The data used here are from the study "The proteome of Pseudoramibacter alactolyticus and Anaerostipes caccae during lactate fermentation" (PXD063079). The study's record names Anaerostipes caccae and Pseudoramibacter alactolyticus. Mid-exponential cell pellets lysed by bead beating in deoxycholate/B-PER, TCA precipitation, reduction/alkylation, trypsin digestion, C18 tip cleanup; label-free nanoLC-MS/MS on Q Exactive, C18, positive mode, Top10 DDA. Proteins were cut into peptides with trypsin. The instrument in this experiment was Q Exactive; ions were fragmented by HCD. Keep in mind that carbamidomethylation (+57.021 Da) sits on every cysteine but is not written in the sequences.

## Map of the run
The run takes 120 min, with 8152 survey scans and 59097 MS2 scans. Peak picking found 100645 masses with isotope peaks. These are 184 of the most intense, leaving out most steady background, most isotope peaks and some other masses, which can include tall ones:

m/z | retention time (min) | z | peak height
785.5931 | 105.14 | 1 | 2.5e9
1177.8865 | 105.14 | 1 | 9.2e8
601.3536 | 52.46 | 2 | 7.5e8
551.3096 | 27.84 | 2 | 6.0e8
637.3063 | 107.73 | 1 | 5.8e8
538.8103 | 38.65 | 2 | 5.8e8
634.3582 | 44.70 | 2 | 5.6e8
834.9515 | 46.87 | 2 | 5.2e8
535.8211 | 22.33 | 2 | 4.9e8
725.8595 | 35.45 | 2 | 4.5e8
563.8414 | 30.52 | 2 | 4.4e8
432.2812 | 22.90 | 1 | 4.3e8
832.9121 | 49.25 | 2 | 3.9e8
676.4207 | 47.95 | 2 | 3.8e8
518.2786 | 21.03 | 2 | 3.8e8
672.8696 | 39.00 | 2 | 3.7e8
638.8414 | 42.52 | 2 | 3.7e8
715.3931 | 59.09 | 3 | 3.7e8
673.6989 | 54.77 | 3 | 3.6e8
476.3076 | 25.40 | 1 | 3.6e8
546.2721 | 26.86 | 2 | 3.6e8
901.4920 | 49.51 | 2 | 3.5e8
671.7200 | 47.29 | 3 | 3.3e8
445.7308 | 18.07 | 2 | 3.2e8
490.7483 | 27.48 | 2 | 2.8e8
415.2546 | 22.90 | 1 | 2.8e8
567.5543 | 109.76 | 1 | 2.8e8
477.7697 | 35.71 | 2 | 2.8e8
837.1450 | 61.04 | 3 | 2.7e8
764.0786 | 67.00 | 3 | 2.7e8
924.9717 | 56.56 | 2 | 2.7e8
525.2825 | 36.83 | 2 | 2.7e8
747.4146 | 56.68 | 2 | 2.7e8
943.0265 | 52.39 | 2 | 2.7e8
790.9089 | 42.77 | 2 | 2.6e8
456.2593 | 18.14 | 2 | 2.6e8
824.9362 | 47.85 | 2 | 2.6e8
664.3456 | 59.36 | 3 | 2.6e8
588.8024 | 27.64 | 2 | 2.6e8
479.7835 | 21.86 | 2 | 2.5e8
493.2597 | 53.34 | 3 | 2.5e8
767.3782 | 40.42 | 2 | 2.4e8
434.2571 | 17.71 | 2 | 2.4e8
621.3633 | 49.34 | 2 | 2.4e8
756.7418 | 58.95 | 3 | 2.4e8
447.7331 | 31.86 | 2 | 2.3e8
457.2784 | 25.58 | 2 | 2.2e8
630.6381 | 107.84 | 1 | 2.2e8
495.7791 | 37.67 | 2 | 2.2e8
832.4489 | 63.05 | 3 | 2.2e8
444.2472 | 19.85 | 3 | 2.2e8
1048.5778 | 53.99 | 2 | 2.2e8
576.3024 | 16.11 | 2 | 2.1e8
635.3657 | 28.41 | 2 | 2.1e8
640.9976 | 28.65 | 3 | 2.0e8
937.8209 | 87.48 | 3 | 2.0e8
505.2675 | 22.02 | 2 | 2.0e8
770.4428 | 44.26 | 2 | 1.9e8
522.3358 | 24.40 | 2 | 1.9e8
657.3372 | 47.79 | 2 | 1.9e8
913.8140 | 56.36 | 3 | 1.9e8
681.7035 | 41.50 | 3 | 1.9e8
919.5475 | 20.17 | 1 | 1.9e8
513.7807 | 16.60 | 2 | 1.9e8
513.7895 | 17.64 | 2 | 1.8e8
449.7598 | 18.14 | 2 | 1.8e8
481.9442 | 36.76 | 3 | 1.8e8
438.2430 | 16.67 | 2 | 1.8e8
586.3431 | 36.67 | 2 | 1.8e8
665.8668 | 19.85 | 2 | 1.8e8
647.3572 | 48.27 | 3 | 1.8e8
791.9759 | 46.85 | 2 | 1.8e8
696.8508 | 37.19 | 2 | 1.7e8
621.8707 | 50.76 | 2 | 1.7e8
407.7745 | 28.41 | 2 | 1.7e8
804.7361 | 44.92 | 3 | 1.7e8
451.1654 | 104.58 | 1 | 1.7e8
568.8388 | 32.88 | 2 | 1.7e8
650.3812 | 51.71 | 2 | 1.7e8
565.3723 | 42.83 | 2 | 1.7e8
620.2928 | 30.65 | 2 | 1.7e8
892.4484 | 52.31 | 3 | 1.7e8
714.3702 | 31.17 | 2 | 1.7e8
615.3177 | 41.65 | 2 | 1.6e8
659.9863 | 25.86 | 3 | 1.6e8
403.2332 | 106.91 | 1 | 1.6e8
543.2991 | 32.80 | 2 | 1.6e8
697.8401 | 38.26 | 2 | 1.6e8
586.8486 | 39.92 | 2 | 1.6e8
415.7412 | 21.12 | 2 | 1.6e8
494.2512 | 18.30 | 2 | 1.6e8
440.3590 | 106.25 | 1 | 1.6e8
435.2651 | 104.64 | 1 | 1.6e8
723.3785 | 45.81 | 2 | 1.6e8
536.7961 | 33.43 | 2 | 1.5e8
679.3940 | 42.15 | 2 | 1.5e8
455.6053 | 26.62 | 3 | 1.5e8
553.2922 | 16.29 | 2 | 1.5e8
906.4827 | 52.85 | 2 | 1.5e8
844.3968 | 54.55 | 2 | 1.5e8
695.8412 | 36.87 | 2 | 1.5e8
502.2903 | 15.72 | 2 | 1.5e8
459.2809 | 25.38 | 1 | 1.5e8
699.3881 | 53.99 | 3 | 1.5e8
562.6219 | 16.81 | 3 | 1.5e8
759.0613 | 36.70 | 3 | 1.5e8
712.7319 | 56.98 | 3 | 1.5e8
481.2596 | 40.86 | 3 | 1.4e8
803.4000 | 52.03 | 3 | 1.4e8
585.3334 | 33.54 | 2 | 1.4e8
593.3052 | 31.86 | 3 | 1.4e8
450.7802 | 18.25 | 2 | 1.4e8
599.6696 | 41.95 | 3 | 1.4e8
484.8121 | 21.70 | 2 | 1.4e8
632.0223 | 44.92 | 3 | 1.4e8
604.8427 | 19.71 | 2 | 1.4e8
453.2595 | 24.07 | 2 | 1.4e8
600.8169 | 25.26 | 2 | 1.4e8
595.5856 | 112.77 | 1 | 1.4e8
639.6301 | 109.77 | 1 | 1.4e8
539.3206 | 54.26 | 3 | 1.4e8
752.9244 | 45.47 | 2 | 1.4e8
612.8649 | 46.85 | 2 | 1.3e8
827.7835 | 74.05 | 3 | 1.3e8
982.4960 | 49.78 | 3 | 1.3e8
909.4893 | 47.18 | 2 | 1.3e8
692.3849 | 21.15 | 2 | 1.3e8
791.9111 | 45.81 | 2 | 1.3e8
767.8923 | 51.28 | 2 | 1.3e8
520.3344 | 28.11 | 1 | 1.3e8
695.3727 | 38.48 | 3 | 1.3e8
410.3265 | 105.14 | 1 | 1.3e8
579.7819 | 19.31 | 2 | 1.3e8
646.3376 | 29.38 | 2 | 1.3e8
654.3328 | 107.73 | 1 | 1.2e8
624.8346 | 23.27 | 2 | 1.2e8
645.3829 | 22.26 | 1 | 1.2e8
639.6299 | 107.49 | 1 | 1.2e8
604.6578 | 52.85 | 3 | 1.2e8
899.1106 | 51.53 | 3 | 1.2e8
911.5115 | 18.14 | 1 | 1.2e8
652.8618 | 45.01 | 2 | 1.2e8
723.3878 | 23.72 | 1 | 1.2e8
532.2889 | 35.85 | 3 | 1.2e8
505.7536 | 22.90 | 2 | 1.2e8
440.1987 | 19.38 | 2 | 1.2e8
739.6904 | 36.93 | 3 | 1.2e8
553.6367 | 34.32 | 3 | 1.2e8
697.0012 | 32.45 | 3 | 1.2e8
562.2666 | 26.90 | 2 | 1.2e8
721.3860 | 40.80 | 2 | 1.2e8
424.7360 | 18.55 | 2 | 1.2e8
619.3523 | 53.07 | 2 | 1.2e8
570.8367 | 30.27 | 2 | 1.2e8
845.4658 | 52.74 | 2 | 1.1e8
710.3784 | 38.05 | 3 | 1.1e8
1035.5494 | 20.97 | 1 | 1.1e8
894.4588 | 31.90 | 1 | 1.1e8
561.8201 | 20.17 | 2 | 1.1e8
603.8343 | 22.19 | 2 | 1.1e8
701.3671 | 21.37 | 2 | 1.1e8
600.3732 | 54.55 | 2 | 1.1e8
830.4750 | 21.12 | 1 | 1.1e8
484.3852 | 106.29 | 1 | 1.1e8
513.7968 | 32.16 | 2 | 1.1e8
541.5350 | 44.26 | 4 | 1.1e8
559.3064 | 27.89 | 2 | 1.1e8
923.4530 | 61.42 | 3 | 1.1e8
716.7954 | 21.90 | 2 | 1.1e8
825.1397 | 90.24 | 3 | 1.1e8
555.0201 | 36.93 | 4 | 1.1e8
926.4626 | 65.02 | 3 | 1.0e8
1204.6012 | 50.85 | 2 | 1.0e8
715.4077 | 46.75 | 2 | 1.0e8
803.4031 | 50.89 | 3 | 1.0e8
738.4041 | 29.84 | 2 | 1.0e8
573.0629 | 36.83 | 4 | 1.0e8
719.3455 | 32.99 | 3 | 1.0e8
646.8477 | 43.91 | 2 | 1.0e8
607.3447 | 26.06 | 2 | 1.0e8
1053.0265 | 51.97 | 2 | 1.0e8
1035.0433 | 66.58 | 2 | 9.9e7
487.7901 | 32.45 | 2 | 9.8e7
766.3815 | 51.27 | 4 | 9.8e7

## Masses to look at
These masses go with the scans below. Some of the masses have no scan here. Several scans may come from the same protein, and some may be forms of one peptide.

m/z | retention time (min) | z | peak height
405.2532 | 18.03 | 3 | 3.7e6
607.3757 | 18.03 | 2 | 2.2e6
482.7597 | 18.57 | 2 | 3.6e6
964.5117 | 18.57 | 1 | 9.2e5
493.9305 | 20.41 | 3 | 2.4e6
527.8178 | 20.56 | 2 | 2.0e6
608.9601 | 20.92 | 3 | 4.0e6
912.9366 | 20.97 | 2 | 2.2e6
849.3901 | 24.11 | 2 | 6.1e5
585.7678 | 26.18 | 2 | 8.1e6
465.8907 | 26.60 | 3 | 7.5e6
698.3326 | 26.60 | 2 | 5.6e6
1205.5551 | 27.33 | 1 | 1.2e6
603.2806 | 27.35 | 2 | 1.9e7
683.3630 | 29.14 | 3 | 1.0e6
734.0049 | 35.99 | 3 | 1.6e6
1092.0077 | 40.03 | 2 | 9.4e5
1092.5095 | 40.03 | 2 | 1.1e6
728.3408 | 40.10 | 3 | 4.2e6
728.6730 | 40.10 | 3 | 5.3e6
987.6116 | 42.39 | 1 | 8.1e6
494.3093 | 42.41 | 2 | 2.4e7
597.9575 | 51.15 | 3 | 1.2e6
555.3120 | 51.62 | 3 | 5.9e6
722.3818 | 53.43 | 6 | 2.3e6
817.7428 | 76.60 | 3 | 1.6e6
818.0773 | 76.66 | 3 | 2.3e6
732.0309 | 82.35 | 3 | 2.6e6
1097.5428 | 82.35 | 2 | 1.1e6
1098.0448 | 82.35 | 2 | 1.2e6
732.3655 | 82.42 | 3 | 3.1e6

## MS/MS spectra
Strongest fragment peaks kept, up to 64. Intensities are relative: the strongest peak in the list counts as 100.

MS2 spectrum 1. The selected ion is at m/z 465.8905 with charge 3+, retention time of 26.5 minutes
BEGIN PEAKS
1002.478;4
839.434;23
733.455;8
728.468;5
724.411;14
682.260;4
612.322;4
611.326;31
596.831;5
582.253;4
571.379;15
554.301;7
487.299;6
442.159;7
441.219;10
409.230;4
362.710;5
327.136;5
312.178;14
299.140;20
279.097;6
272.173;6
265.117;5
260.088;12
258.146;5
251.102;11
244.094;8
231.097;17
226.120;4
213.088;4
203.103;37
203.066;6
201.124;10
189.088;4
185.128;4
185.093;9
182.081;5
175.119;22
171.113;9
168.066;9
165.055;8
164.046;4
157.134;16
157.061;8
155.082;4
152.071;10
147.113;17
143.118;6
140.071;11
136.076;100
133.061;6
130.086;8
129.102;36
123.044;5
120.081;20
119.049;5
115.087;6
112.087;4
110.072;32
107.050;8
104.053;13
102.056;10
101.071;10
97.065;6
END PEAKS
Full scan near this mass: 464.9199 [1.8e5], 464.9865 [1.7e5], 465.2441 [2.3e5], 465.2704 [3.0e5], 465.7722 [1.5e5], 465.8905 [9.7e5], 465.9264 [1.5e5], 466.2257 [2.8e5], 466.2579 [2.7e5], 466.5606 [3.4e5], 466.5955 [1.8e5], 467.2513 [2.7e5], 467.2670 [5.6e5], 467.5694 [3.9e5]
Fragment ions: 175.12 is y(1) | 312.18 is y(2) | 441.22 is y(3) | 554.30 is y(4) | 611.33 is y(5) | 724.41 is y(6) | 362.71 is y(6)(2+) | 839.43 is y(7) | 231.10 is b(2) | 213.09 is b(2)-18 | 203.10 is a(2) | 143.12 is internal LG-28 | 171.11 is internal LG | 251.10 is internal YD-28 | 279.10 is internal YD | 299.14 is internal YY-28 | 327.14 is internal YY | 442.16 is internal YYD | 102.06 is immonium E | 110.07 is immonium H | 112.09 is immonium R-17 | 136.08 is immonium Y
Proposed peptides:
  TEYYDLGLEHR (0.99)
Source protein: Isocitrate dehydrogenase [NADP] (ANACAC_00151, B0M9I3, Anaerostipes caccae)

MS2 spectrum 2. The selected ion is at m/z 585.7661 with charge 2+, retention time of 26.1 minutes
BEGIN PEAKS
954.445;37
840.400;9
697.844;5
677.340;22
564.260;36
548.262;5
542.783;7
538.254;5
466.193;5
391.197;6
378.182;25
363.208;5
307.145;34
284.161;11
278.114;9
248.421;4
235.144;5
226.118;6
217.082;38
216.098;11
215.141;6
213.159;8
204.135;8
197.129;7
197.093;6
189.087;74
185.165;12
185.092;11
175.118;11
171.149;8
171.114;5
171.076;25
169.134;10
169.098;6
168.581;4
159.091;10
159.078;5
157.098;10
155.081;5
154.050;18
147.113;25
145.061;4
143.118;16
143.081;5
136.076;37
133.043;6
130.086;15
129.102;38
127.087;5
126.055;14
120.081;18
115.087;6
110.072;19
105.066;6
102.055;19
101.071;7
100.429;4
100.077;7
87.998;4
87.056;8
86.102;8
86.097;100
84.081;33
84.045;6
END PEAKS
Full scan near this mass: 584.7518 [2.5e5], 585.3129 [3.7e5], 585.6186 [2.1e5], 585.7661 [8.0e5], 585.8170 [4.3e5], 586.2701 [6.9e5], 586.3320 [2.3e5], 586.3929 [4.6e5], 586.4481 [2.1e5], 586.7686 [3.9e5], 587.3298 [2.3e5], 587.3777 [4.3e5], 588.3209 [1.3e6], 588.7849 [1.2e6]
Fragment ions: 147.11 is y(1) | 307.15 is y(2) | 378.18 is y(3) | 564.26 is y(4) | 677.34 is y(5) | 840.40 is y(6) | 954.45 is y(8) | 217.08 is b(2) | 129.10 is y(1)-18 | 130.09 is y(1)-17 | 189.09 is a(2) | 278.11 is internal GGY | 391.20 is internal GGYI | 84.05 is immonium E-18 | 84.08 is immonium K-17 | 86.10 is immonium L/I | 102.06 is immonium E | 133.04 is immonium C(cam) | 136.08 is immonium Y | 159.09 is immonium W
Proposed peptides:
  SEGGYIWACK (0.99)
Source protein: Isocitrate dehydrogenase [NADP] (ANACAC_00151, B0M9I3, Anaerostipes caccae)

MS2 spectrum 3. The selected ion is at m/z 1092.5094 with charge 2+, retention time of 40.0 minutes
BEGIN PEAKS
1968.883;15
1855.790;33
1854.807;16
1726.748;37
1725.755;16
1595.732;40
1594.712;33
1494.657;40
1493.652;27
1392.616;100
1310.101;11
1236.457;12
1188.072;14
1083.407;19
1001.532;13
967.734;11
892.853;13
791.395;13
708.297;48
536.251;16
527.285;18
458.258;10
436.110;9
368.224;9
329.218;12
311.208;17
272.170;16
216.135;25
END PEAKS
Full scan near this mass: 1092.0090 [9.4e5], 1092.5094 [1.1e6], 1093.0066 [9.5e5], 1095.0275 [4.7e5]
Fragment ions: 536.25 is y(4) | 708.30 is y(6) | 1083.41 is y(9) | 1392.62 is y(12) | 1493.65 is y(13) | 1594.71 is y(14) | 1725.76 is y(15) | 1854.81 is y(16) | 216.14 is b(2) | 329.22 is b(3) | 458.26 is b(4) | 791.40 is b(7) | 1001.53 is b(9) | 311.21 is b(3)-18 | 1494.66 is y(13) isotope | 1726.75 is y(15) isotope
Proposed peptides:
  SKIEMTTPLVEMDGDEMTR as its M+1 isotope (0.99)
Source protein: Isocitrate dehydrogenase [NADP] (ANACAC_00151, B0M9I3, Anaerostipes caccae)

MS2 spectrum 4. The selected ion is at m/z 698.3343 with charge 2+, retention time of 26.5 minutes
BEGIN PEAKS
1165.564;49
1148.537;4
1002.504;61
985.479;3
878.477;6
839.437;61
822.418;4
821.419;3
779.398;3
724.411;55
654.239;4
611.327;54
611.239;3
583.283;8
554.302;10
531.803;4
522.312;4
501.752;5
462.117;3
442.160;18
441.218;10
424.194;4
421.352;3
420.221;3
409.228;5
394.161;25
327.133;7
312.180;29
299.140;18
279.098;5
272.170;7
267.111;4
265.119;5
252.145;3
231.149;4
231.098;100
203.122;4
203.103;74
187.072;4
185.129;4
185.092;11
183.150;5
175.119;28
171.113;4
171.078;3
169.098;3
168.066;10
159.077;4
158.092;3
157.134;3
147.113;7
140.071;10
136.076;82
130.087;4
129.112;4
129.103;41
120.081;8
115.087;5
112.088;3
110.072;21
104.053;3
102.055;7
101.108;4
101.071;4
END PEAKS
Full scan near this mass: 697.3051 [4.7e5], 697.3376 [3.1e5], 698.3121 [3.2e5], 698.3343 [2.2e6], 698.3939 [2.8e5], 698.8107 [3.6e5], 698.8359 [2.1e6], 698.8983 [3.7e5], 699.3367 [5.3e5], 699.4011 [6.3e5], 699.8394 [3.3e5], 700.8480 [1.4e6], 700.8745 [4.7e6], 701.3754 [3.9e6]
The same neutral mass as scan 1, in a different charge state and at about the same time. Recurring here: that scan's b(2), y(1), y(2), y(3), y(4), y(5), y(6) and y(7).
Fragment ions: 175.12 is y(1) | 312.18 is y(2) | 441.22 is y(3) | 554.30 is y(4) | 611.33 is y(5) | 724.41 is y(6) | 839.44 is y(7) | 420.22 is y(7)(2+) | 1002.50 is y(8) | 501.75 is y(8)(2+) | 1165.56 is y(9) | 583.28 is y(9)(2+) | 231.10 is b(2) | 394.16 is b(3) | 158.09 is y(1)-17 | 424.19 is y(3)-17 | 821.42 is y(7)-18 | 822.42 is y(7)-17 | 985.48 is y(8)-17 | 1148.54 is y(9)-17 | 654.24 is b(5)-18 | 203.10 is a(2) | 171.11 is internal LG | 267.11 is internal EH | 279.10 is internal YD | 299.14 is internal YY-28 | 327.13 is internal YY | 442.16 is internal YYD | 102.06 is immonium E | 110.07 is immonium H | 112.09 is immonium R-17 | 129.11 is immonium R | 136.08 is immonium Y
Proposed peptides:
  TEYYDLGLEHR (0.99)
Source protein: Isocitrate dehydrogenase [NADP] (ANACAC_00151, B0M9I3, Anaerostipes caccae)

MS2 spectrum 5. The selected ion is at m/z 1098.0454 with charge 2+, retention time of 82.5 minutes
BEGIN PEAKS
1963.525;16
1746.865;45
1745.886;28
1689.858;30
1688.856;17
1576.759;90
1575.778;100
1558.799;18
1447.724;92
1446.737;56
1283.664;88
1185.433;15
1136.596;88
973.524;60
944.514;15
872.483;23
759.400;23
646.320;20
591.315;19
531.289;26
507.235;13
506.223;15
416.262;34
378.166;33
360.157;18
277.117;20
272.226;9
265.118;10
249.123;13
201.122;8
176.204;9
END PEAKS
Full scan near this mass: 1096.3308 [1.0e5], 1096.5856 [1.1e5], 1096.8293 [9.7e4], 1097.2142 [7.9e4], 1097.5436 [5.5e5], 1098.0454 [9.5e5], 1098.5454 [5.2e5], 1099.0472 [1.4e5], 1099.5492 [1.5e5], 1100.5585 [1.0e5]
Fragment ions: 416.26 is y(4) | 531.29 is y(5) | 646.32 is y(6) | 759.40 is y(7) | 872.48 is y(8) | 973.52 is y(9) | 1136.60 is y(10) | 1283.66 is y(11) | 1446.74 is y(12) | 1575.78 is y(13) | 1688.86 is y(14) | 1745.89 is y(15) | 277.12 is b(2) | 378.17 is b(3) | 506.22 is b(5) | 360.16 is b(3)-18 | 249.12 is a(2) | 265.12 is internal YT | 1689.86 is y(14) isotope
Proposed peptides:
  FETAGIEYFYTLIDDAVAR as its M+1 isotope (0.99)
Source protein: Isocitrate dehydrogenase [NADP] (ANACAC_00151, B0M9I3, Anaerostipes caccae)

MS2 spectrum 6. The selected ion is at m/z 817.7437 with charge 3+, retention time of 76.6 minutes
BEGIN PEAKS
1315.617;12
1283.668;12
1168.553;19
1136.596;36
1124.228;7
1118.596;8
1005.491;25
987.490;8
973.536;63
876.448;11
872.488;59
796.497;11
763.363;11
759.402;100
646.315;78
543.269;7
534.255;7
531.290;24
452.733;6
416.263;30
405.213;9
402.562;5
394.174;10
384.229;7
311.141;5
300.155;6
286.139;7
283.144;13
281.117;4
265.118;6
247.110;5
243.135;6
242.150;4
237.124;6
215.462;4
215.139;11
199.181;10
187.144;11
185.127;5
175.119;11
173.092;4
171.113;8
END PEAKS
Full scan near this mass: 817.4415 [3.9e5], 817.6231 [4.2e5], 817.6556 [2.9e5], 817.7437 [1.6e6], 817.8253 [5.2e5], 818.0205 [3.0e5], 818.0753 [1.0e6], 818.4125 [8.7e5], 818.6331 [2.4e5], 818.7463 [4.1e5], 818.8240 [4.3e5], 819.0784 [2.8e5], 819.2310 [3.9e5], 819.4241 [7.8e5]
Fragment ions: 175.12 is y(1) | 416.26 is y(4) | 531.29 is y(5) | 646.32 is y(6) | 759.40 is y(7) | 872.49 is y(8) | 973.54 is y(9) | 1136.60 is y(10) | 1283.67 is y(11) | 405.21 is b(3) | 534.26 is b(4) | 763.36 is b(7) | 876.45 is b(8) | 1005.49 is b(9) | 1168.55 is b(10) | 1315.62 is b(11) | 1118.60 is y(10)-18 | 171.11 is internal GI | 173.09 is internal TA | 187.14 is internal TL-28 | 215.14 is internal TL | 237.12 is internal YT-28 | 242.15 is internal AGI | 243.14 is internal IE | 247.11 is internal YT-18 | 265.12 is internal YT | 283.14 is internal YF-28 | 286.14 is internal DAV | 300.16 is internal GIE | 311.14 is internal YF
Proposed peptides:
  EKFETAGIEYFYTLIDDAVAR (0.99)
Source protein: Isocitrate dehydrogenase [NADP] (ANACAC_00151, B0M9I3, Anaerostipes caccae)

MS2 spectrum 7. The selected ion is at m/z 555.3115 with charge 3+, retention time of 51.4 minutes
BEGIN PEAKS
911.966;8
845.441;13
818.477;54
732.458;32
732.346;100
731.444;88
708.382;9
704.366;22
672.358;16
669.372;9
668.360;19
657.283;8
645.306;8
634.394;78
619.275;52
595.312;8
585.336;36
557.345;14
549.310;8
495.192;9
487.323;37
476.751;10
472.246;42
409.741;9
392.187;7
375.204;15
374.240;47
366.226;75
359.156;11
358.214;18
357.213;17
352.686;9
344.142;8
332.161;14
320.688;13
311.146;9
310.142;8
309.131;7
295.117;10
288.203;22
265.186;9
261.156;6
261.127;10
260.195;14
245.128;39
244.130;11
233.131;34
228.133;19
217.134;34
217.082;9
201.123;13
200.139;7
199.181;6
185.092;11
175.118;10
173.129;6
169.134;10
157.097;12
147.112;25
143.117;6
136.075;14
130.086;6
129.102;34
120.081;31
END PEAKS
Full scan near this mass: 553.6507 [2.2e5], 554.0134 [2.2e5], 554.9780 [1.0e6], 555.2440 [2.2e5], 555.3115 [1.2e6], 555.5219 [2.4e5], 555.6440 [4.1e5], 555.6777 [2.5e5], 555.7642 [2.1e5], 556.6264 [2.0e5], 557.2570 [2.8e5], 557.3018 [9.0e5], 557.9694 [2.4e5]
Fragment ions: 147.11 is y(1) | 260.20 is y(2) | 374.24 is y(3) | 487.32 is y(4) | 634.39 is y(5) | 731.44 is y(6) | 366.23 is y(6)(2+) | 818.48 is y(7) | 409.74 is y(7)(2+) | 261.13 is b(2) | 619.28 is b(5) | 310.14 is b(5)(2+) | 845.44 is b(7) | 129.10 is y(1)-18 | 130.09 is y(1)-17 | 357.21 is y(3)-17 | 668.36 is b(6)-64 | 233.13 is a(2) | 157.10 is internal SP-28 | 173.13 is internal LS-28 | 185.09 is internal SP | 200.14 is internal IN-28 | 201.12 is internal LS | 217.13 is internal PF-28 | 228.13 is internal IN | 244.13 is internal KD | 245.13 is internal PF | 332.16 is internal SPF | 344.14 is internal DDL | 358.21 is internal PFI | 359.16 is internal KDD | 375.20 is internal FIN | 585.34 is internal PFINL | 120.08 is immonium F
Proposed peptides:
  M[Oxidation]IKDDLLSPFINLK as its M+1 isotope (0.99)
Source protein: Isocitrate dehydrogenase [NADP] (ANACAC_00151, B0M9I3, Anaerostipes caccae)

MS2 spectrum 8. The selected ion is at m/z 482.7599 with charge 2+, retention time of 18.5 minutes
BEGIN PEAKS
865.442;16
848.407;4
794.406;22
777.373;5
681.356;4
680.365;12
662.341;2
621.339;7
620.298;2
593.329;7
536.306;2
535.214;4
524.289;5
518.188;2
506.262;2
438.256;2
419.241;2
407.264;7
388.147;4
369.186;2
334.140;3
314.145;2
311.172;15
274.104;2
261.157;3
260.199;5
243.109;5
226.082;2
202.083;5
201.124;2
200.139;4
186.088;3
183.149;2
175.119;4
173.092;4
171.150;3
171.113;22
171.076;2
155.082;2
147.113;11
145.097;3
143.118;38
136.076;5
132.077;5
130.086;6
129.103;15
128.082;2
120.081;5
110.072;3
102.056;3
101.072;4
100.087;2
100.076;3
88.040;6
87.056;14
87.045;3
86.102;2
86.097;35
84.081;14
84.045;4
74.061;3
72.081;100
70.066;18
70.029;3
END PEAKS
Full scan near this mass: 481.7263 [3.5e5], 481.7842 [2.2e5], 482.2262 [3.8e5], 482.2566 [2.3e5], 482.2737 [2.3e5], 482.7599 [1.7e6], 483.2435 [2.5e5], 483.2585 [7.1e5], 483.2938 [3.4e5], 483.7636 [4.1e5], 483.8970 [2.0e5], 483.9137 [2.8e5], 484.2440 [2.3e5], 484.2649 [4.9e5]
Fragment ions: 147.11 is y(1) | 260.20 is y(2) | 407.26 is y(3) | 536.31 is y(4) | 593.33 is y(5) | 680.37 is y(6) | 794.41 is y(7) | 865.44 is y(8) | 171.11 is b(2) | 129.10 is y(1)-18 | 130.09 is y(1)-17 | 777.37 is y(7)-17 | 848.41 is y(8)-17 | 143.12 is a(2) | 186.09 is internal AN | 202.08 is internal NS | 274.10 is internal SGE | 334.14 is internal GEF | 388.15 is internal NSGE | 72.08 is immonium V | 84.05 is immonium E-18 | 84.08 is immonium K-17 | 86.10 is immonium L/I | 87.06 is immonium N | 102.06 is immonium E | 120.08 is immonium F
Proposed peptides:
  VANSGEFIK (0.99)
Source protein: Isocitrate dehydrogenase [NADP] (ANACAC_00151, B0M9I3, Anaerostipes caccae)

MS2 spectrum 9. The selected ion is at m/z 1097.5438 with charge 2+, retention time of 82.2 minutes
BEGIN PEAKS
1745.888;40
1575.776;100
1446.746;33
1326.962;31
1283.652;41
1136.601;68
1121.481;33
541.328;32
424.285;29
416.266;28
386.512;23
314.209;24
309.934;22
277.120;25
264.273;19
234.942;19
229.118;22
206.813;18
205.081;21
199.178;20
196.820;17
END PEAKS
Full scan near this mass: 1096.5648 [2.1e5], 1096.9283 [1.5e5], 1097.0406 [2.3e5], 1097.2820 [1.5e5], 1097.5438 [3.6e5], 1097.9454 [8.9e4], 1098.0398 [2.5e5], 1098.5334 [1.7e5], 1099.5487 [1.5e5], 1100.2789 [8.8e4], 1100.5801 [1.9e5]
Relative to scan 6, this peptide measures about 257.14 Da lighter. Shared peaks include scan 6's y(4), y(10) and y(11). Shifted by that mass: that scan's b(4) to 277.12 (b(2) here).
Fragment ions: 416.27 is y(4) | 1136.60 is y(10) | 1283.65 is y(11) | 1446.75 is y(12) | 1575.78 is y(13) | 1745.89 is y(15) | 277.12 is b(2) | 229.12 is internal ID
Proposed peptides:
  FETAGIEYFYTLIDDAVAR (0.90)
Source protein: Isocitrate dehydrogenase [NADP] (ANACAC_00151, B0M9I3, Anaerostipes caccae)

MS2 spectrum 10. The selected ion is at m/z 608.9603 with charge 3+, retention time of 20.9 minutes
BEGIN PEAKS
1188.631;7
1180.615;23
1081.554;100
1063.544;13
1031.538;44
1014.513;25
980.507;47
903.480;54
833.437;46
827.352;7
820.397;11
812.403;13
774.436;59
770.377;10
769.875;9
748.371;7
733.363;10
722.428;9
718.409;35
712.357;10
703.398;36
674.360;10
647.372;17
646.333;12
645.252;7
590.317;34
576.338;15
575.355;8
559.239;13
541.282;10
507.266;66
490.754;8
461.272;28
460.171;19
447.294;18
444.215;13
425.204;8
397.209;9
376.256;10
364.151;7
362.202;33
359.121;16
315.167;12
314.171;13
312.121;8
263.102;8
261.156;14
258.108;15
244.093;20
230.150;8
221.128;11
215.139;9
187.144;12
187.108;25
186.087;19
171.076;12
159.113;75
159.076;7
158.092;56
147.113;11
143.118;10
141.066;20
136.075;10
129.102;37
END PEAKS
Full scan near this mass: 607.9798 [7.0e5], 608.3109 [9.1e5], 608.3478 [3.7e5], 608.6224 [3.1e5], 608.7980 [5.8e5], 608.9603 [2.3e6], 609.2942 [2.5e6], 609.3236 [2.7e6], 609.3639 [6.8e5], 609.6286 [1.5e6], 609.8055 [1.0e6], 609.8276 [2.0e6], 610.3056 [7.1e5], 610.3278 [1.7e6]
Fragment ions: 147.11 is y(1) | 376.26 is y(3) | 447.29 is y(4) | 576.34 is y(5) | 647.37 is y(6) | 718.41 is y(7) | 833.44 is y(8) | 980.51 is y(9) | 490.75 is y(9)(2+) | 1081.55 is y(10) | 541.28 is y(10)(2+) | 1180.62 is y(11) | 712.36 is y(13)(2+) | 769.88 is y(14)(2+) | 820.40 is y(15)(2+) | 186.09 is b(2) | 645.25 is b(6) | 129.10 is y(1)-18 | 1063.54 is y(10)-18 | 646.33 is y(12)-17(2+) | 827.35 is b(8)-18 | 158.09 is a(2) | 258.11 is internal DAA | 359.12 is internal DDQ | 364.15 is internal TFD | 460.17 is internal TDDQ | 770.38 is y(14)(2+) isotope
Proposed peptides:
  NATDDQVTFDAAEATKK (0.99)
Source protein: Isocitrate dehydrogenase [NADP] (ANACAC_00151, B0M9I3, Anaerostipes caccae)
Probably mixed in: SVQEALEVTNK (2+, m/z 609.32): 187.11 is b(2) | 261.16 is y(2) | 315.17 is b(3) | 362.20 is y(3) | 461.27 is y(4) | 590.32 is y(5) | 703.40 is y(6) | 774.44 is y(7) | 903.48 is y(8) | 1031.54 is y(9)

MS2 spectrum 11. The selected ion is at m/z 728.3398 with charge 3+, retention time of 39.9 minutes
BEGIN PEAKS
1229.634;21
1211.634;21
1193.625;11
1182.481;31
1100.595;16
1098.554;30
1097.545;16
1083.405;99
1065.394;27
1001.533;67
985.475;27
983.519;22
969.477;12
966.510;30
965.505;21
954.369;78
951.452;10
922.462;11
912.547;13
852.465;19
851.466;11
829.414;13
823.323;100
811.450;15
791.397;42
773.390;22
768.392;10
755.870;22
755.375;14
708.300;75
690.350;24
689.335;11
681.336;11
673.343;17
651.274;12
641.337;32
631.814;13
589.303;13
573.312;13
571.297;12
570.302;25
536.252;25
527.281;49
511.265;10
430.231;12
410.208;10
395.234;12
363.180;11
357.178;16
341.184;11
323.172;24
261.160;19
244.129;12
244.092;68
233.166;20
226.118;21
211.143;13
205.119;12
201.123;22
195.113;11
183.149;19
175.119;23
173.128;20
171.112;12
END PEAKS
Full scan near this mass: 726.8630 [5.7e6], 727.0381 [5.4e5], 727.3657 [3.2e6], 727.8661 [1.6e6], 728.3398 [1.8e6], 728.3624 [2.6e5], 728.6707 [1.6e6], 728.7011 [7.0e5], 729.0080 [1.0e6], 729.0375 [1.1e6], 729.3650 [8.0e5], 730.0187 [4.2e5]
Fragment ions: 175.12 is y(1) | 536.25 is y(4) | 651.27 is y(5) | 708.30 is y(6) | 823.32 is y(7) | 954.37 is y(8) | 1083.41 is y(9) | 1182.48 is y(10) | 589.30 is b(5) | 690.35 is b(6) | 791.40 is b(7) | 1001.53 is b(9) | 1100.60 is b(10) | 1229.63 is b(11) | 1065.39 is y(9)-18 | 571.30 is b(5)-18 | 773.39 is b(7)-18 | 983.52 is b(9)-18 | 1211.63 is b(11)-18 | 183.15 is internal PL-28 | 211.14 is internal PL
Proposed peptides:
  SKIEMTTPLVEMDGDEMTR (0.99)
Source protein: Isocitrate dehydrogenase [NADP] (ANACAC_00151, B0M9I3, Anaerostipes caccae)

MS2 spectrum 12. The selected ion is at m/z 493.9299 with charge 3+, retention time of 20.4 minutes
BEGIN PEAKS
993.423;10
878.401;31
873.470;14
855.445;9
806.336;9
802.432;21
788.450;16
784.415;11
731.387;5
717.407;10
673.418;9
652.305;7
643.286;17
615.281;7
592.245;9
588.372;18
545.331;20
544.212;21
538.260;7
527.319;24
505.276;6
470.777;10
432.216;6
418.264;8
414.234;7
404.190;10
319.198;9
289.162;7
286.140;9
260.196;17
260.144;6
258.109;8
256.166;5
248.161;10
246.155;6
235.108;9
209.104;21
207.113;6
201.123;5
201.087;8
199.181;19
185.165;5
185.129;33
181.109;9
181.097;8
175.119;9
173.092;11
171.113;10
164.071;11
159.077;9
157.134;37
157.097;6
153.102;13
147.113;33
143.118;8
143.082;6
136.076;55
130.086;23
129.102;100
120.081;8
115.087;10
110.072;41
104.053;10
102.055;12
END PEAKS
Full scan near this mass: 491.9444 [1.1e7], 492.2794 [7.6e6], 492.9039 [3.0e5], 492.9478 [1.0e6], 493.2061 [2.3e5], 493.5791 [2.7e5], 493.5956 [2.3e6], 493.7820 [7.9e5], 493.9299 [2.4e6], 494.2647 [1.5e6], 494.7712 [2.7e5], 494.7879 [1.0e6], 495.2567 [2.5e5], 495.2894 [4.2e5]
Fragment ions: 147.11 is y(1) | 260.20 is y(2) | 545.33 is y(5) | 673.42 is y(6) | 209.10 is b(2) | 544.21 is b(5) | 643.29 is b(6) | 806.34 is b(7) | 129.10 is y(1)-18 | 130.09 is y(1)-17 | 527.32 is y(5)-18 | 181.11 is a(2) | 286.14 is internal GVE | 414.23 is internal KGVE | 102.06 is immonium E | 110.07 is immonium H | 136.08 is immonium Y
Proposed peptides:
  HAYGDVYKGVEIK as its M+1 isotope (0.99)
Source protein: Isocitrate dehydrogenase [NADP] (ANACAC_00151, B0M9I3, Anaerostipes caccae)

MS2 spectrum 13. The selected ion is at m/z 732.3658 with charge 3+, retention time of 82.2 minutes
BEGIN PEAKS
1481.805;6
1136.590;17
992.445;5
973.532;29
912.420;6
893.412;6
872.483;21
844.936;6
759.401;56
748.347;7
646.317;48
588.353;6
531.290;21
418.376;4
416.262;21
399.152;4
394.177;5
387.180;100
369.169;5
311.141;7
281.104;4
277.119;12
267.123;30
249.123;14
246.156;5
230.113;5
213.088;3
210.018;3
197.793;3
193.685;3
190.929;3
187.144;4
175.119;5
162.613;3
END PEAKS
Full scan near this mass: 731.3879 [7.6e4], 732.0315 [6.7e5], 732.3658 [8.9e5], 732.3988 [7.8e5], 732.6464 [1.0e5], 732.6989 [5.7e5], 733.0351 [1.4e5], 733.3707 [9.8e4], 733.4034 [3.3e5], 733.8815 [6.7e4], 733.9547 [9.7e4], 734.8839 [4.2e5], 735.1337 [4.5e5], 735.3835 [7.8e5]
Fragment ions: 175.12 is y(1) | 246.16 is y(2) | 416.26 is y(4) | 531.29 is y(5) | 646.32 is y(6) | 759.40 is y(7) | 872.48 is y(8) | 973.53 is y(9) | 1136.59 is y(10) | 844.94 is y(14)(2+) | 277.12 is b(2) | 748.35 is b(7) | 893.41 is b(8)-18 | 249.12 is a(2) | 230.11 is internal TAG | 311.14 is internal YF
Proposed peptides:
  FETAGIEYFYTLIDDAVAR as its M+1 isotope (0.99)
Source protein: Isocitrate dehydrogenase [NADP] (ANACAC_00151, B0M9I3, Anaerostipes caccae)

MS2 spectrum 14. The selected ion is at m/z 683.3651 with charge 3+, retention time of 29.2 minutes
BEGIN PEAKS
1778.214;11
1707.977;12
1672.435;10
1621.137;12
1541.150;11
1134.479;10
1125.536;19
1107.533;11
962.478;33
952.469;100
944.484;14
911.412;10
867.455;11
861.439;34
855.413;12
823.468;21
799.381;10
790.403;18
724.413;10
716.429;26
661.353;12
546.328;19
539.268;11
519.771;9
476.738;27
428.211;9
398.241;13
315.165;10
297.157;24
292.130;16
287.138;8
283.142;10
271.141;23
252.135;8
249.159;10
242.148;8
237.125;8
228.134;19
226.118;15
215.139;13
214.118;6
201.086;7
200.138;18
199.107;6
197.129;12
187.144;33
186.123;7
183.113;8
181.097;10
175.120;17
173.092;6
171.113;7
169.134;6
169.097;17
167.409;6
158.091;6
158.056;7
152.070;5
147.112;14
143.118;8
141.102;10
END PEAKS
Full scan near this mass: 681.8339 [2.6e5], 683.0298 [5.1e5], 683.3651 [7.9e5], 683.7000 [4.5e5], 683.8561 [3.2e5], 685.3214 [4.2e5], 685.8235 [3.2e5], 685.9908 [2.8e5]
Fragment ions: 147.11 is y(1) | 546.33 is y(5) | 661.35 is y(6) | 790.40 is y(7) | 861.44 is y(8) | 962.48 is y(9) | 1125.54 is y(10) | 197.13 is b(2) | 823.47 is b(9) | 944.48 is y(9)-18 | 1107.53 is y(10)-18 | 169.13 is a(2) | 226.12 is internal PGA | 283.14 is internal PGAG
Proposed peptides:
  VPGAGKAELVYTAEDGTQIK as its M+1 isotope (0.90)
Source protein: Isocitrate dehydrogenase [NADP] (ANACAC_00151, B0M9I3, Anaerostipes caccae)

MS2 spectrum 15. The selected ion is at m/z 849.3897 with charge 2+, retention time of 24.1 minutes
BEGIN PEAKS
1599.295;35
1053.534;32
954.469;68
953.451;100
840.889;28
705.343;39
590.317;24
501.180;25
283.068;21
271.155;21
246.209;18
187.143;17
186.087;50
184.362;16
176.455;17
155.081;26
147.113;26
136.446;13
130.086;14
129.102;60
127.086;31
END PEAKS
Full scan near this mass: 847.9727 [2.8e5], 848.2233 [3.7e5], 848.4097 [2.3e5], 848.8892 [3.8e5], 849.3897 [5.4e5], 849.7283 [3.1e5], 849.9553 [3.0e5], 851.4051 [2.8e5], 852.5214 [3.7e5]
Fragment ions: 147.11 is y(1) | 590.32 is y(6) | 705.34 is y(7) | 953.45 is y(9) | 186.09 is b(2) | 129.10 is y(1)-18 | 130.09 is y(1)-17
Proposed peptides:
  NATDDQVTFDAAEATK as its M+1 isotope (0.90)
Source protein: Isocitrate dehydrogenase [NADP] (ANACAC_00151, B0M9I3, Anaerostipes caccae)

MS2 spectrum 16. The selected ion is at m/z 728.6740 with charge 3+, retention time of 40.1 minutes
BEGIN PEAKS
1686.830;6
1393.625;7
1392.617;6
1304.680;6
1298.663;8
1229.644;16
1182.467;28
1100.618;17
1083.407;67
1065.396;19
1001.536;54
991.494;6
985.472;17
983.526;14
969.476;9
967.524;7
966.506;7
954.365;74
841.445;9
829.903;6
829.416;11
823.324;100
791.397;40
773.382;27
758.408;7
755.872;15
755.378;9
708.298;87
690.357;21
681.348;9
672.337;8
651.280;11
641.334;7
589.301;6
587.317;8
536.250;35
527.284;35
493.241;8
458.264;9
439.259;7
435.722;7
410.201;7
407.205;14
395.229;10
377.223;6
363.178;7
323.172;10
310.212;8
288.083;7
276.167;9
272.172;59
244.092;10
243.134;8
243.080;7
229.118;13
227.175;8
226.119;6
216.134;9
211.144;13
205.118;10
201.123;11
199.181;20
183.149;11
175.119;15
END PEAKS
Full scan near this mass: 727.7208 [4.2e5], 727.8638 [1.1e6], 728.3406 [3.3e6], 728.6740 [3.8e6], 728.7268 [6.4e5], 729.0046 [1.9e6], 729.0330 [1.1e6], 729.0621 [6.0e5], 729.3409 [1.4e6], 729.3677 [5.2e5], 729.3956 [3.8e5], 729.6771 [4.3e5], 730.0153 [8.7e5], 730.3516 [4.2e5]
Fragment ions: 175.12 is y(1) | 276.17 is y(2) | 407.21 is y(3) | 536.25 is y(4) | 651.28 is y(5) | 708.30 is y(6) | 823.32 is y(7) | 954.37 is y(8) | 1083.41 is y(9) | 1182.47 is y(10) | 1392.62 is y(12) | 216.13 is b(2) | 458.26 is b(4) | 589.30 is b(5) | 690.36 is b(6) | 791.40 is b(7) | 1001.54 is b(9) | 1229.64 is b(11) | 1065.40 is y(9)-18 | 672.34 is b(6)-18 | 773.38 is b(7)-18 | 435.72 is b(8)-18(2+) | 983.53 is b(9)-18 | 183.15 is internal PL-28 | 201.12 is internal VE-28 | 211.14 is internal PL | 229.12 is internal VE | 243.13 is internal IE | 288.08 is internal DGD | 310.21 is internal PLV | 439.26 is internal PLVE | 1393.63 is y(12) isotope
Proposed peptides:
  SKIEMTTPLVEMDGDEMTR as its M+1 isotope (0.99)
Source protein: Isocitrate dehydrogenase [NADP] (ANACAC_00151, B0M9I3, Anaerostipes caccae)

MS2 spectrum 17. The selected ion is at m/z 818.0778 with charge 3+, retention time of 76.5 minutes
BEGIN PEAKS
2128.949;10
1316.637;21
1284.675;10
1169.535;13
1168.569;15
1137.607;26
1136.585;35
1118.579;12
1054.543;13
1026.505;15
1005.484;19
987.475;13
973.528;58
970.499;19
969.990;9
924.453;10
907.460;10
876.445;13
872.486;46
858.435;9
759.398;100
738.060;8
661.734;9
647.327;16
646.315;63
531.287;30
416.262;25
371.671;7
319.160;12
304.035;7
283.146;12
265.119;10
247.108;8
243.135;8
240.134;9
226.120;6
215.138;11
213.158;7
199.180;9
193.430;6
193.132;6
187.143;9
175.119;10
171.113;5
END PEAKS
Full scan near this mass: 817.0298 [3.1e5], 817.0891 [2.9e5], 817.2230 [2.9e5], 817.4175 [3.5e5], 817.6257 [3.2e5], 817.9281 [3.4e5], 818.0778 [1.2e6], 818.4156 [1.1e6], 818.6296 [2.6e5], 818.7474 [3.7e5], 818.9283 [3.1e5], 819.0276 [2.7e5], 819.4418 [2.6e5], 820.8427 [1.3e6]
Fragment ions: 175.12 is y(1) | 416.26 is y(4) | 531.29 is y(5) | 646.32 is y(6) | 759.40 is y(7) | 872.49 is y(8) | 973.53 is y(9) | 1136.59 is y(10) | 876.45 is b(8) | 1005.48 is b(9) | 1118.58 is y(10)-18 | 240.13 is b(2)-18 | 858.44 is b(8)-18 | 987.48 is b(9)-18 | 171.11 is internal GI | 187.14 is internal TL-28 | 215.14 is internal TL | 243.14 is internal IE | 247.11 is internal YT-18 | 265.12 is internal YT
Proposed peptides:
  EKFETAGIEYFYTLIDDAVAR as its M+1 isotope (0.99)
Source protein: Isocitrate dehydrogenase [NADP] (ANACAC_00151, B0M9I3, Anaerostipes caccae)

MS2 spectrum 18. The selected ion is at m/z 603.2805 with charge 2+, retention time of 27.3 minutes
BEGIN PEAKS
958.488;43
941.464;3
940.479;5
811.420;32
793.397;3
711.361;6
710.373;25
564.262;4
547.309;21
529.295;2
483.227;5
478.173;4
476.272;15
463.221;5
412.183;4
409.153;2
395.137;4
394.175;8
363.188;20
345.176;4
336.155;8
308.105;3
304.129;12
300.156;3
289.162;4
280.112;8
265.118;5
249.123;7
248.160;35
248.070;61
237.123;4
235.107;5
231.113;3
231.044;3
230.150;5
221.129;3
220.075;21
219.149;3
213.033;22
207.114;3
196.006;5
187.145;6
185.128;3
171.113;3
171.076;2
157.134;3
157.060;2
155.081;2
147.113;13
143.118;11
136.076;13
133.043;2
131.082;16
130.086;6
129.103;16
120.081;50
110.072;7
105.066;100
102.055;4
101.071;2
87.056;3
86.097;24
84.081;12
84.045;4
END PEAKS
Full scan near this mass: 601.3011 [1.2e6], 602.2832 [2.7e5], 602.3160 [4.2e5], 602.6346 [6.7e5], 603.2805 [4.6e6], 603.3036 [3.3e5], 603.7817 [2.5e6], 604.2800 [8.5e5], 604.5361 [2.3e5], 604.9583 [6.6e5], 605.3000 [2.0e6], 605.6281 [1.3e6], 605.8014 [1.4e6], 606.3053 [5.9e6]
Fragment ions: 147.11 is y(1) | 248.16 is y(2) | 363.19 is y(3) | 476.27 is y(4) | 547.31 is y(5) | 710.37 is y(6) | 811.42 is y(7) | 958.49 is y(8) | 248.07 is b(2) | 395.14 is b(3) | 129.10 is y(1)-18 | 130.09 is y(1)-17 | 230.15 is y(2)-18 | 345.18 is y(3)-18 | 529.30 is y(5)-18 | 940.48 is y(8)-18 | 941.46 is y(8)-17 | 478.17 is b(4)-18 | 220.08 is a(2) | 157.13 is internal AL-28 | 185.13 is internal AL | 207.11 is internal YA-28 | 221.13 is internal FT-28 | 231.11 is internal FT-18 | 235.11 is internal YA | 237.12 is internal TY-28 | 249.12 is internal FT | 265.12 is internal TY | 280.11 is internal CF-28 | 300.16 is internal ALD | 308.11 is internal CF | 336.16 is internal TYA | 409.15 is internal CFT | 463.22 is internal YALD | 483.23 is internal FTYA | 84.08 is immonium K-17 | 86.10 is immonium L/I | 120.08 is immonium F | 133.04 is immonium C(cam) | 136.08 is immonium Y
Proposed peptides:
  SCFTYALDTK (0.99)
Source protein: Isocitrate dehydrogenase [NADP] (ANACAC_00151, B0M9I3, Anaerostipes caccae)

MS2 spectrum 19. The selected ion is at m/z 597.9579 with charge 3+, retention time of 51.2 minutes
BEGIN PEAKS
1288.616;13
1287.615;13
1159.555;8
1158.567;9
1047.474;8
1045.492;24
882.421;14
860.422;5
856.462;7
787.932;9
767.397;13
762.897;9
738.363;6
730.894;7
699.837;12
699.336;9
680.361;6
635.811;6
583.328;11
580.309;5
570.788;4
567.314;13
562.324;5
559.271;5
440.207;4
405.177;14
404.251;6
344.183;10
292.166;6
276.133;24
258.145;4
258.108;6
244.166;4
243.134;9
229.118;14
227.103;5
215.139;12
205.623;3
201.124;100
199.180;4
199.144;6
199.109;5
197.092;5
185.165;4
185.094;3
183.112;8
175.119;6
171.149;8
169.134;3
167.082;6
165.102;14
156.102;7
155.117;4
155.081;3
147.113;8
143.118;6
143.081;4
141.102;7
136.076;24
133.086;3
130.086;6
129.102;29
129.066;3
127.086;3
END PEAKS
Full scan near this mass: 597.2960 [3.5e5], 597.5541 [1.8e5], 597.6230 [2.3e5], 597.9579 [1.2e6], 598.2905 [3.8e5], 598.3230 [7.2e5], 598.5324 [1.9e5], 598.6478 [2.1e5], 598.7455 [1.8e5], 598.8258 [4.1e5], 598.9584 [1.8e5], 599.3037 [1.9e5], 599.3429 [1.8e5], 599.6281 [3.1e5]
Fragment ions: 147.11 is y(1) | 404.25 is y(3) | 567.31 is y(4) | 767.40 is y(6) | 882.42 is y(7) | 1045.49 is y(8) | 1158.57 is y(9) | 1287.62 is y(10) | 229.12 is b(2) | 129.10 is y(1)-18 | 130.09 is y(1)-17 | 258.15 is y(2)-18 | 570.79 is y(9)-18(2+) | 699.34 is y(11)-18(2+) | 201.12 is a(2) | 215.14 is internal EI-28 | 243.13 is internal EI | 258.11 is internal QE | 276.13 is internal FQ | 292.17 is internal YK | 405.18 is internal FQE | 136.08 is immonium Y | 699.84 is y(11)-18(2+) isotope | 1288.62 is y(10) isotope
Proposed peptides:
  DIFQEIYDAEYKEK as its M+1 isotope (0.99)
Source protein: Isocitrate dehydrogenase [NADP] (ANACAC_00151, B0M9I3, Anaerostipes caccae)

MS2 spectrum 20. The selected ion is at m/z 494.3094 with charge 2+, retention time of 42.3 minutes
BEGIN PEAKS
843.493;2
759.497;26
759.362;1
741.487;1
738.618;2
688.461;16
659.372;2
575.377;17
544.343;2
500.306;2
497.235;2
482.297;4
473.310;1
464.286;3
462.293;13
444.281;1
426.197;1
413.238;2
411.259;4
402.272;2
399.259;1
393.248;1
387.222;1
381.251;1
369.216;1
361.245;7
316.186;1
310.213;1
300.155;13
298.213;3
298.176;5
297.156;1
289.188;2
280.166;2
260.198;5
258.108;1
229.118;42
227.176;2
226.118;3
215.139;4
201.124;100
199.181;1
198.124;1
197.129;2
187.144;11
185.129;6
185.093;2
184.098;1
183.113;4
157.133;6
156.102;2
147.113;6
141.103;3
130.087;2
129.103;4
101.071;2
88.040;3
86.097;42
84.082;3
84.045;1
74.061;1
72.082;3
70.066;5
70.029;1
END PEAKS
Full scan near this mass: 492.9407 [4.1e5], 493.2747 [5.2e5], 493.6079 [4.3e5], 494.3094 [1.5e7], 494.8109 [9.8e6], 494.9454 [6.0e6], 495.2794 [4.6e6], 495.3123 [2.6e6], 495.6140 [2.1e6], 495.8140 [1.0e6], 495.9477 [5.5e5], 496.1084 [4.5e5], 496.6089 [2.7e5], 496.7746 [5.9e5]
Fragment ions: 147.11 is y(1) | 260.20 is y(2) | 361.25 is y(3) | 462.29 is y(4) | 575.38 is y(5) | 688.46 is y(6) | 759.50 is y(7) | 229.12 is b(2) | 300.16 is b(3) | 413.24 is b(4) | 129.10 is y(1)-18 | 130.09 is y(1)-17 | 444.28 is y(4)-18 | 741.49 is y(7)-18 | 88.04 is a(1) | 201.12 is a(2) | 157.13 is internal LA-28 | 185.13 is internal LA | 187.14 is internal IT-28 | 197.13 is internal IT-18 | 199.18 is internal LI-28 | 215.14 is internal IT | 227.18 is internal LI | 298.18 is internal ITT-18 | 298.21 is internal LAL | 316.19 is internal ITT | 399.26 is internal ALIT | 74.06 is immonium T | 84.08 is immonium K-17 | 86.10 is immonium L/I
Proposed peptides:
  DLALITTLK (0.99)
Source protein: Isocitrate dehydrogenase [NADP] (ANACAC_00151, B0M9I3, Anaerostipes caccae)

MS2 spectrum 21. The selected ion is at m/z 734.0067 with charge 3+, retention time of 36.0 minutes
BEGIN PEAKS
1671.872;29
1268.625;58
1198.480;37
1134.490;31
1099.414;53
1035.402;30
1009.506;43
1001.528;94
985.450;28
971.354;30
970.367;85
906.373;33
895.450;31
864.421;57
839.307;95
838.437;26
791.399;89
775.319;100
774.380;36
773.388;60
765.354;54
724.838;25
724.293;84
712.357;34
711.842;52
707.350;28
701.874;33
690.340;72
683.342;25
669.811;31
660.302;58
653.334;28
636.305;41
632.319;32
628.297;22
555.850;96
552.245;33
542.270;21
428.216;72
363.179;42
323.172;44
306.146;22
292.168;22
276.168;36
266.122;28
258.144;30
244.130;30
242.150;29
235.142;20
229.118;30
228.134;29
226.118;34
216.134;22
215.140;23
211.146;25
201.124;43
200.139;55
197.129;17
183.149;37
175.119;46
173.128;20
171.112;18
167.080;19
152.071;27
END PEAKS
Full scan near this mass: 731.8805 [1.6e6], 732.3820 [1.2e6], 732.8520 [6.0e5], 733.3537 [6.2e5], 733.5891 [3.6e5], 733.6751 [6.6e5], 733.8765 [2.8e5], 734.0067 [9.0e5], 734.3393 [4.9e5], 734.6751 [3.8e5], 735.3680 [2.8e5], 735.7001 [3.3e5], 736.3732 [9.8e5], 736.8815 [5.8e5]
Fragment ions: 175.12 is y(1) | 276.17 is y(2) | 552.25 is y(4) | 724.29 is y(6) | 839.31 is y(7) | 970.37 is y(8) | 1099.41 is y(9) | 1198.48 is y(10) | 216.13 is b(2) | 690.34 is b(6) | 791.40 is b(7) | 1001.53 is b(9) | 775.32 is y(7)-64 | 1035.40 is y(9)-64 | 773.39 is b(7)-18 | 774.38 is b(7)-17
Proposed peptides:
  SKIEMTTPLVEMDGDEM[Oxidation]TR as its M+1 isotope (0.99)
Source protein: Isocitrate dehydrogenase [NADP] (ANACAC_00151, B0M9I3, Anaerostipes caccae)

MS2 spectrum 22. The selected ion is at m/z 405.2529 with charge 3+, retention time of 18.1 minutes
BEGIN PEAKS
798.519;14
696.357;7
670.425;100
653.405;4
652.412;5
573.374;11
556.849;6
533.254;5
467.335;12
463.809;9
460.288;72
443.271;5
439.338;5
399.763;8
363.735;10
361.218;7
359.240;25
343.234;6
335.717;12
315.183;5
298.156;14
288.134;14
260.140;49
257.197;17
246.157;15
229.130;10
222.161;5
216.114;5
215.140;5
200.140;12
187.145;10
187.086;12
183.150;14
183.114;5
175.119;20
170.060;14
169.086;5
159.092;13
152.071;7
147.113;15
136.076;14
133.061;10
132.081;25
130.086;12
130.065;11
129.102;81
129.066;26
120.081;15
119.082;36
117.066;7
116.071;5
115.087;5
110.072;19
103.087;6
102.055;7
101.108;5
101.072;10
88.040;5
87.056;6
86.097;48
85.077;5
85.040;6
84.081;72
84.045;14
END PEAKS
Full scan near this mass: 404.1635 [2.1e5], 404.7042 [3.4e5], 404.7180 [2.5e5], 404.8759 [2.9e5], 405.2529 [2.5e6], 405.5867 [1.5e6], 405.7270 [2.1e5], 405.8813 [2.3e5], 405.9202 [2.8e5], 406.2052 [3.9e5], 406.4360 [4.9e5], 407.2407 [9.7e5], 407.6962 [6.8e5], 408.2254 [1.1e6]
Fragment ions: 175.12 is y(1) | 246.16 is y(2) | 359.24 is y(3) | 460.29 is y(4) | 573.37 is y(5) | 670.43 is y(6) | 335.72 is y(6)(2+) | 798.52 is y(7) | 399.76 is y(7)(2+) | 463.81 is y(8)(2+) | 556.85 is y(9)(2+) | 288.13 is b(2) | 229.13 is y(2)-17 | 652.41 is y(6)-18 | 653.41 is y(6)-17 | 260.14 is a(2) | 187.15 is internal IT-28 | 215.14 is internal IT | 257.20 is internal KK | 315.18 is internal WK | 467.34 is internal KKPI | 84.08 is immonium K-17 | 86.10 is immonium L/I | 101.11 is immonium K | 159.09 is immonium W
Proposed peptides:
  TWKKPITIAR (0.99)
Source protein: Isocitrate dehydrogenase [NADP] (ANACAC_00151, B0M9I3, Anaerostipes caccae)

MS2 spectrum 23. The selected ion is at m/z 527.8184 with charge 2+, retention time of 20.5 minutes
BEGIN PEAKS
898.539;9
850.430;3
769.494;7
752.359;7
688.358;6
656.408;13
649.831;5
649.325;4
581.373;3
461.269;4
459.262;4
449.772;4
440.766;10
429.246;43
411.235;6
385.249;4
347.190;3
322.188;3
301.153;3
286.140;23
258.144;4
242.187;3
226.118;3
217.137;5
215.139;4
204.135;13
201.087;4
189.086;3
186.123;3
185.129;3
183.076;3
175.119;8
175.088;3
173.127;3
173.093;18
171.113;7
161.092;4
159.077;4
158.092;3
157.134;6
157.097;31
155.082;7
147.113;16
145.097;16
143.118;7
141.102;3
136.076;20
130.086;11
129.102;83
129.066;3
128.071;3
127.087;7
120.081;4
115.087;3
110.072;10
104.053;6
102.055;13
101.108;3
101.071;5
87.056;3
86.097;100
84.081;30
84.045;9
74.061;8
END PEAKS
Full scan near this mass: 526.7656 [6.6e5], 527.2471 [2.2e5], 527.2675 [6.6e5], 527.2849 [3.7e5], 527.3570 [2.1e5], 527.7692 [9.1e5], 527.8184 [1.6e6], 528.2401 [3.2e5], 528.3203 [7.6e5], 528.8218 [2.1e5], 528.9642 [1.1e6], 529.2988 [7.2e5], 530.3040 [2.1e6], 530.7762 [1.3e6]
Fragment ions: 147.11 is y(1) | 204.14 is y(2) | 429.25 is y(5) | 656.41 is y(7) | 769.49 is y(8) | 385.25 is y(8)(2+) | 898.54 is y(9) | 449.77 is y(9)(2+) | 157.10 is b(2) | 286.14 is b(3) | 130.09 is y(1)-17 | 186.12 is y(2)-18 | 440.77 is y(9)-18(2+) | 129.10 is a(2) | 258.14 is a(3) | 101.07 is internal GA-28 | 127.09 is internal PG-28 | 129.07 is internal GA | 155.08 is internal PG | 226.12 is internal PGA | 242.19 is internal IK | 84.05 is immonium E-18 | 84.08 is immonium K-17 | 86.10 is immonium L/I | 101.11 is immonium K | 102.06 is immonium E
Proposed peptides:
  GVEIKVPGAGK (0.99)
Source protein: Isocitrate dehydrogenase [NADP] (ANACAC_00151, B0M9I3, Anaerostipes caccae)

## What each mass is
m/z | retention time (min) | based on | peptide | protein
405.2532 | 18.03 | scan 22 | TWKKPITIAR | Isocitrate dehydrogenase [NADP] (B0M9I3)
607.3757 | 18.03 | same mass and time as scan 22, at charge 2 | TWKKPITIAR | Isocitrate dehydrogenase [NADP] (B0M9I3)
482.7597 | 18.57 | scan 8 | VANSGEFIK | Isocitrate dehydrogenase [NADP] (B0M9I3)
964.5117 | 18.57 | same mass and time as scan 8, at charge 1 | VANSGEFIK | Isocitrate dehydrogenase [NADP] (B0M9I3)
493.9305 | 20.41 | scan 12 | HAYGDVYKGVEIK as its M+1 isotope | Isocitrate dehydrogenase [NADP] (B0M9I3)
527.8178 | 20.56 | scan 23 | GVEIKVPGAGK | Isocitrate dehydrogenase [NADP] (B0M9I3)
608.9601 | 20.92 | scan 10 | NATDDQVTFDAAEATKK | Isocitrate dehydrogenase [NADP] (B0M9I3)
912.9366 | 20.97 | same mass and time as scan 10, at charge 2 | NATDDQVTFDAAEATKK | Isocitrate dehydrogenase [NADP] (B0M9I3)
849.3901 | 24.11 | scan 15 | NATDDQVTFDAAEATK as its M+1 isotope | Isocitrate dehydrogenase [NADP] (B0M9I3)
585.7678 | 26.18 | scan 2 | SEGGYIWACK | Isocitrate dehydrogenase [NADP] (B0M9I3)
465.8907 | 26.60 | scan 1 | TEYYDLGLEHR | Isocitrate dehydrogenase [NADP] (B0M9I3)
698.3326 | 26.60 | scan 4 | TEYYDLGLEHR | Isocitrate dehydrogenase [NADP] (B0M9I3)
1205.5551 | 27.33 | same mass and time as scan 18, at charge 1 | SCFTYALDTK | Isocitrate dehydrogenase [NADP] (B0M9I3)
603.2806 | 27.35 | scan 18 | SCFTYALDTK | Isocitrate dehydrogenase [NADP] (B0M9I3)
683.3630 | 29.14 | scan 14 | VPGAGKAELVYTAEDGTQIK as its M+1 isotope | Isocitrate dehydrogenase [NADP] (B0M9I3)
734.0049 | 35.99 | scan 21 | SKIEMTTPLVEMDGDEM[Oxidation]TR as its M+1 isotope | Isocitrate dehydrogenase [NADP] (B0M9I3)
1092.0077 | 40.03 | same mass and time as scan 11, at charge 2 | SKIEMTTPLVEMDGDEMTR | Isocitrate dehydrogenase [NADP] (B0M9I3)
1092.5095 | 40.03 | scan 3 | SKIEMTTPLVEMDGDEMTR as its M+1 isotope | Isocitrate dehydrogenase [NADP] (B0M9I3)
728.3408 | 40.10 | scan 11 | SKIEMTTPLVEMDGDEMTR | Isocitrate dehydrogenase [NADP] (B0M9I3)
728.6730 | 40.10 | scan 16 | SKIEMTTPLVEMDGDEMTR as its M+1 isotope | Isocitrate dehydrogenase [NADP] (B0M9I3)
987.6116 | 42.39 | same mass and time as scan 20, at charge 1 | DLALITTLK | Isocitrate dehydrogenase [NADP] (B0M9I3)
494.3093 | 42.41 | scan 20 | DLALITTLK | Isocitrate dehydrogenase [NADP] (B0M9I3)
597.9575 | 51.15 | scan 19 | DIFQEIYDAEYKEK as its M+1 isotope | Isocitrate dehydrogenase [NADP] (B0M9I3)
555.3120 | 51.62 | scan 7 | M[Oxidation]IKDDLLSPFINLK as its M+1 isotope | Isocitrate dehydrogenase [NADP] (B0M9I3)
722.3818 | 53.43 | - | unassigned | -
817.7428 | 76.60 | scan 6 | EKFETAGIEYFYTLIDDAVAR | Isocitrate dehydrogenase [NADP] (B0M9I3)
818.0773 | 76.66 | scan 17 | EKFETAGIEYFYTLIDDAVAR as its M+1 isotope | Isocitrate dehydrogenase [NADP] (B0M9I3)
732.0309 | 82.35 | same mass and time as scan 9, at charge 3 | FETAGIEYFYTLIDDAVAR | Isocitrate dehydrogenase [NADP] (B0M9I3)
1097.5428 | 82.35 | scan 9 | FETAGIEYFYTLIDDAVAR | Isocitrate dehydrogenase [NADP] (B0M9I3)
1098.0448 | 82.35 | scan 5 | FETAGIEYFYTLIDDAVAR as its M+1 isotope | Isocitrate dehydrogenase [NADP] (B0M9I3)
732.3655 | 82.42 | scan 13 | FETAGIEYFYTLIDDAVAR as its M+1 isotope | Isocitrate dehydrogenase [NADP] (B0M9I3)

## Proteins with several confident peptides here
- Scans 1, 2, 3, 4, 5, 6, 7, 8, 9, 10, 11, 12, 13, 14, 15, 16, 17, 18, 19, 20, 21, 22 and 23: 16 peptides of Isocitrate dehydrogenase [NADP] (ANACAC_00151, B0M9I3, Anaerostipes caccae). These scans cover residues 2-20, 25-66, 123-165, 193-202, 223-255, 259-268, 372-380 and 384-392 of its 398 residues.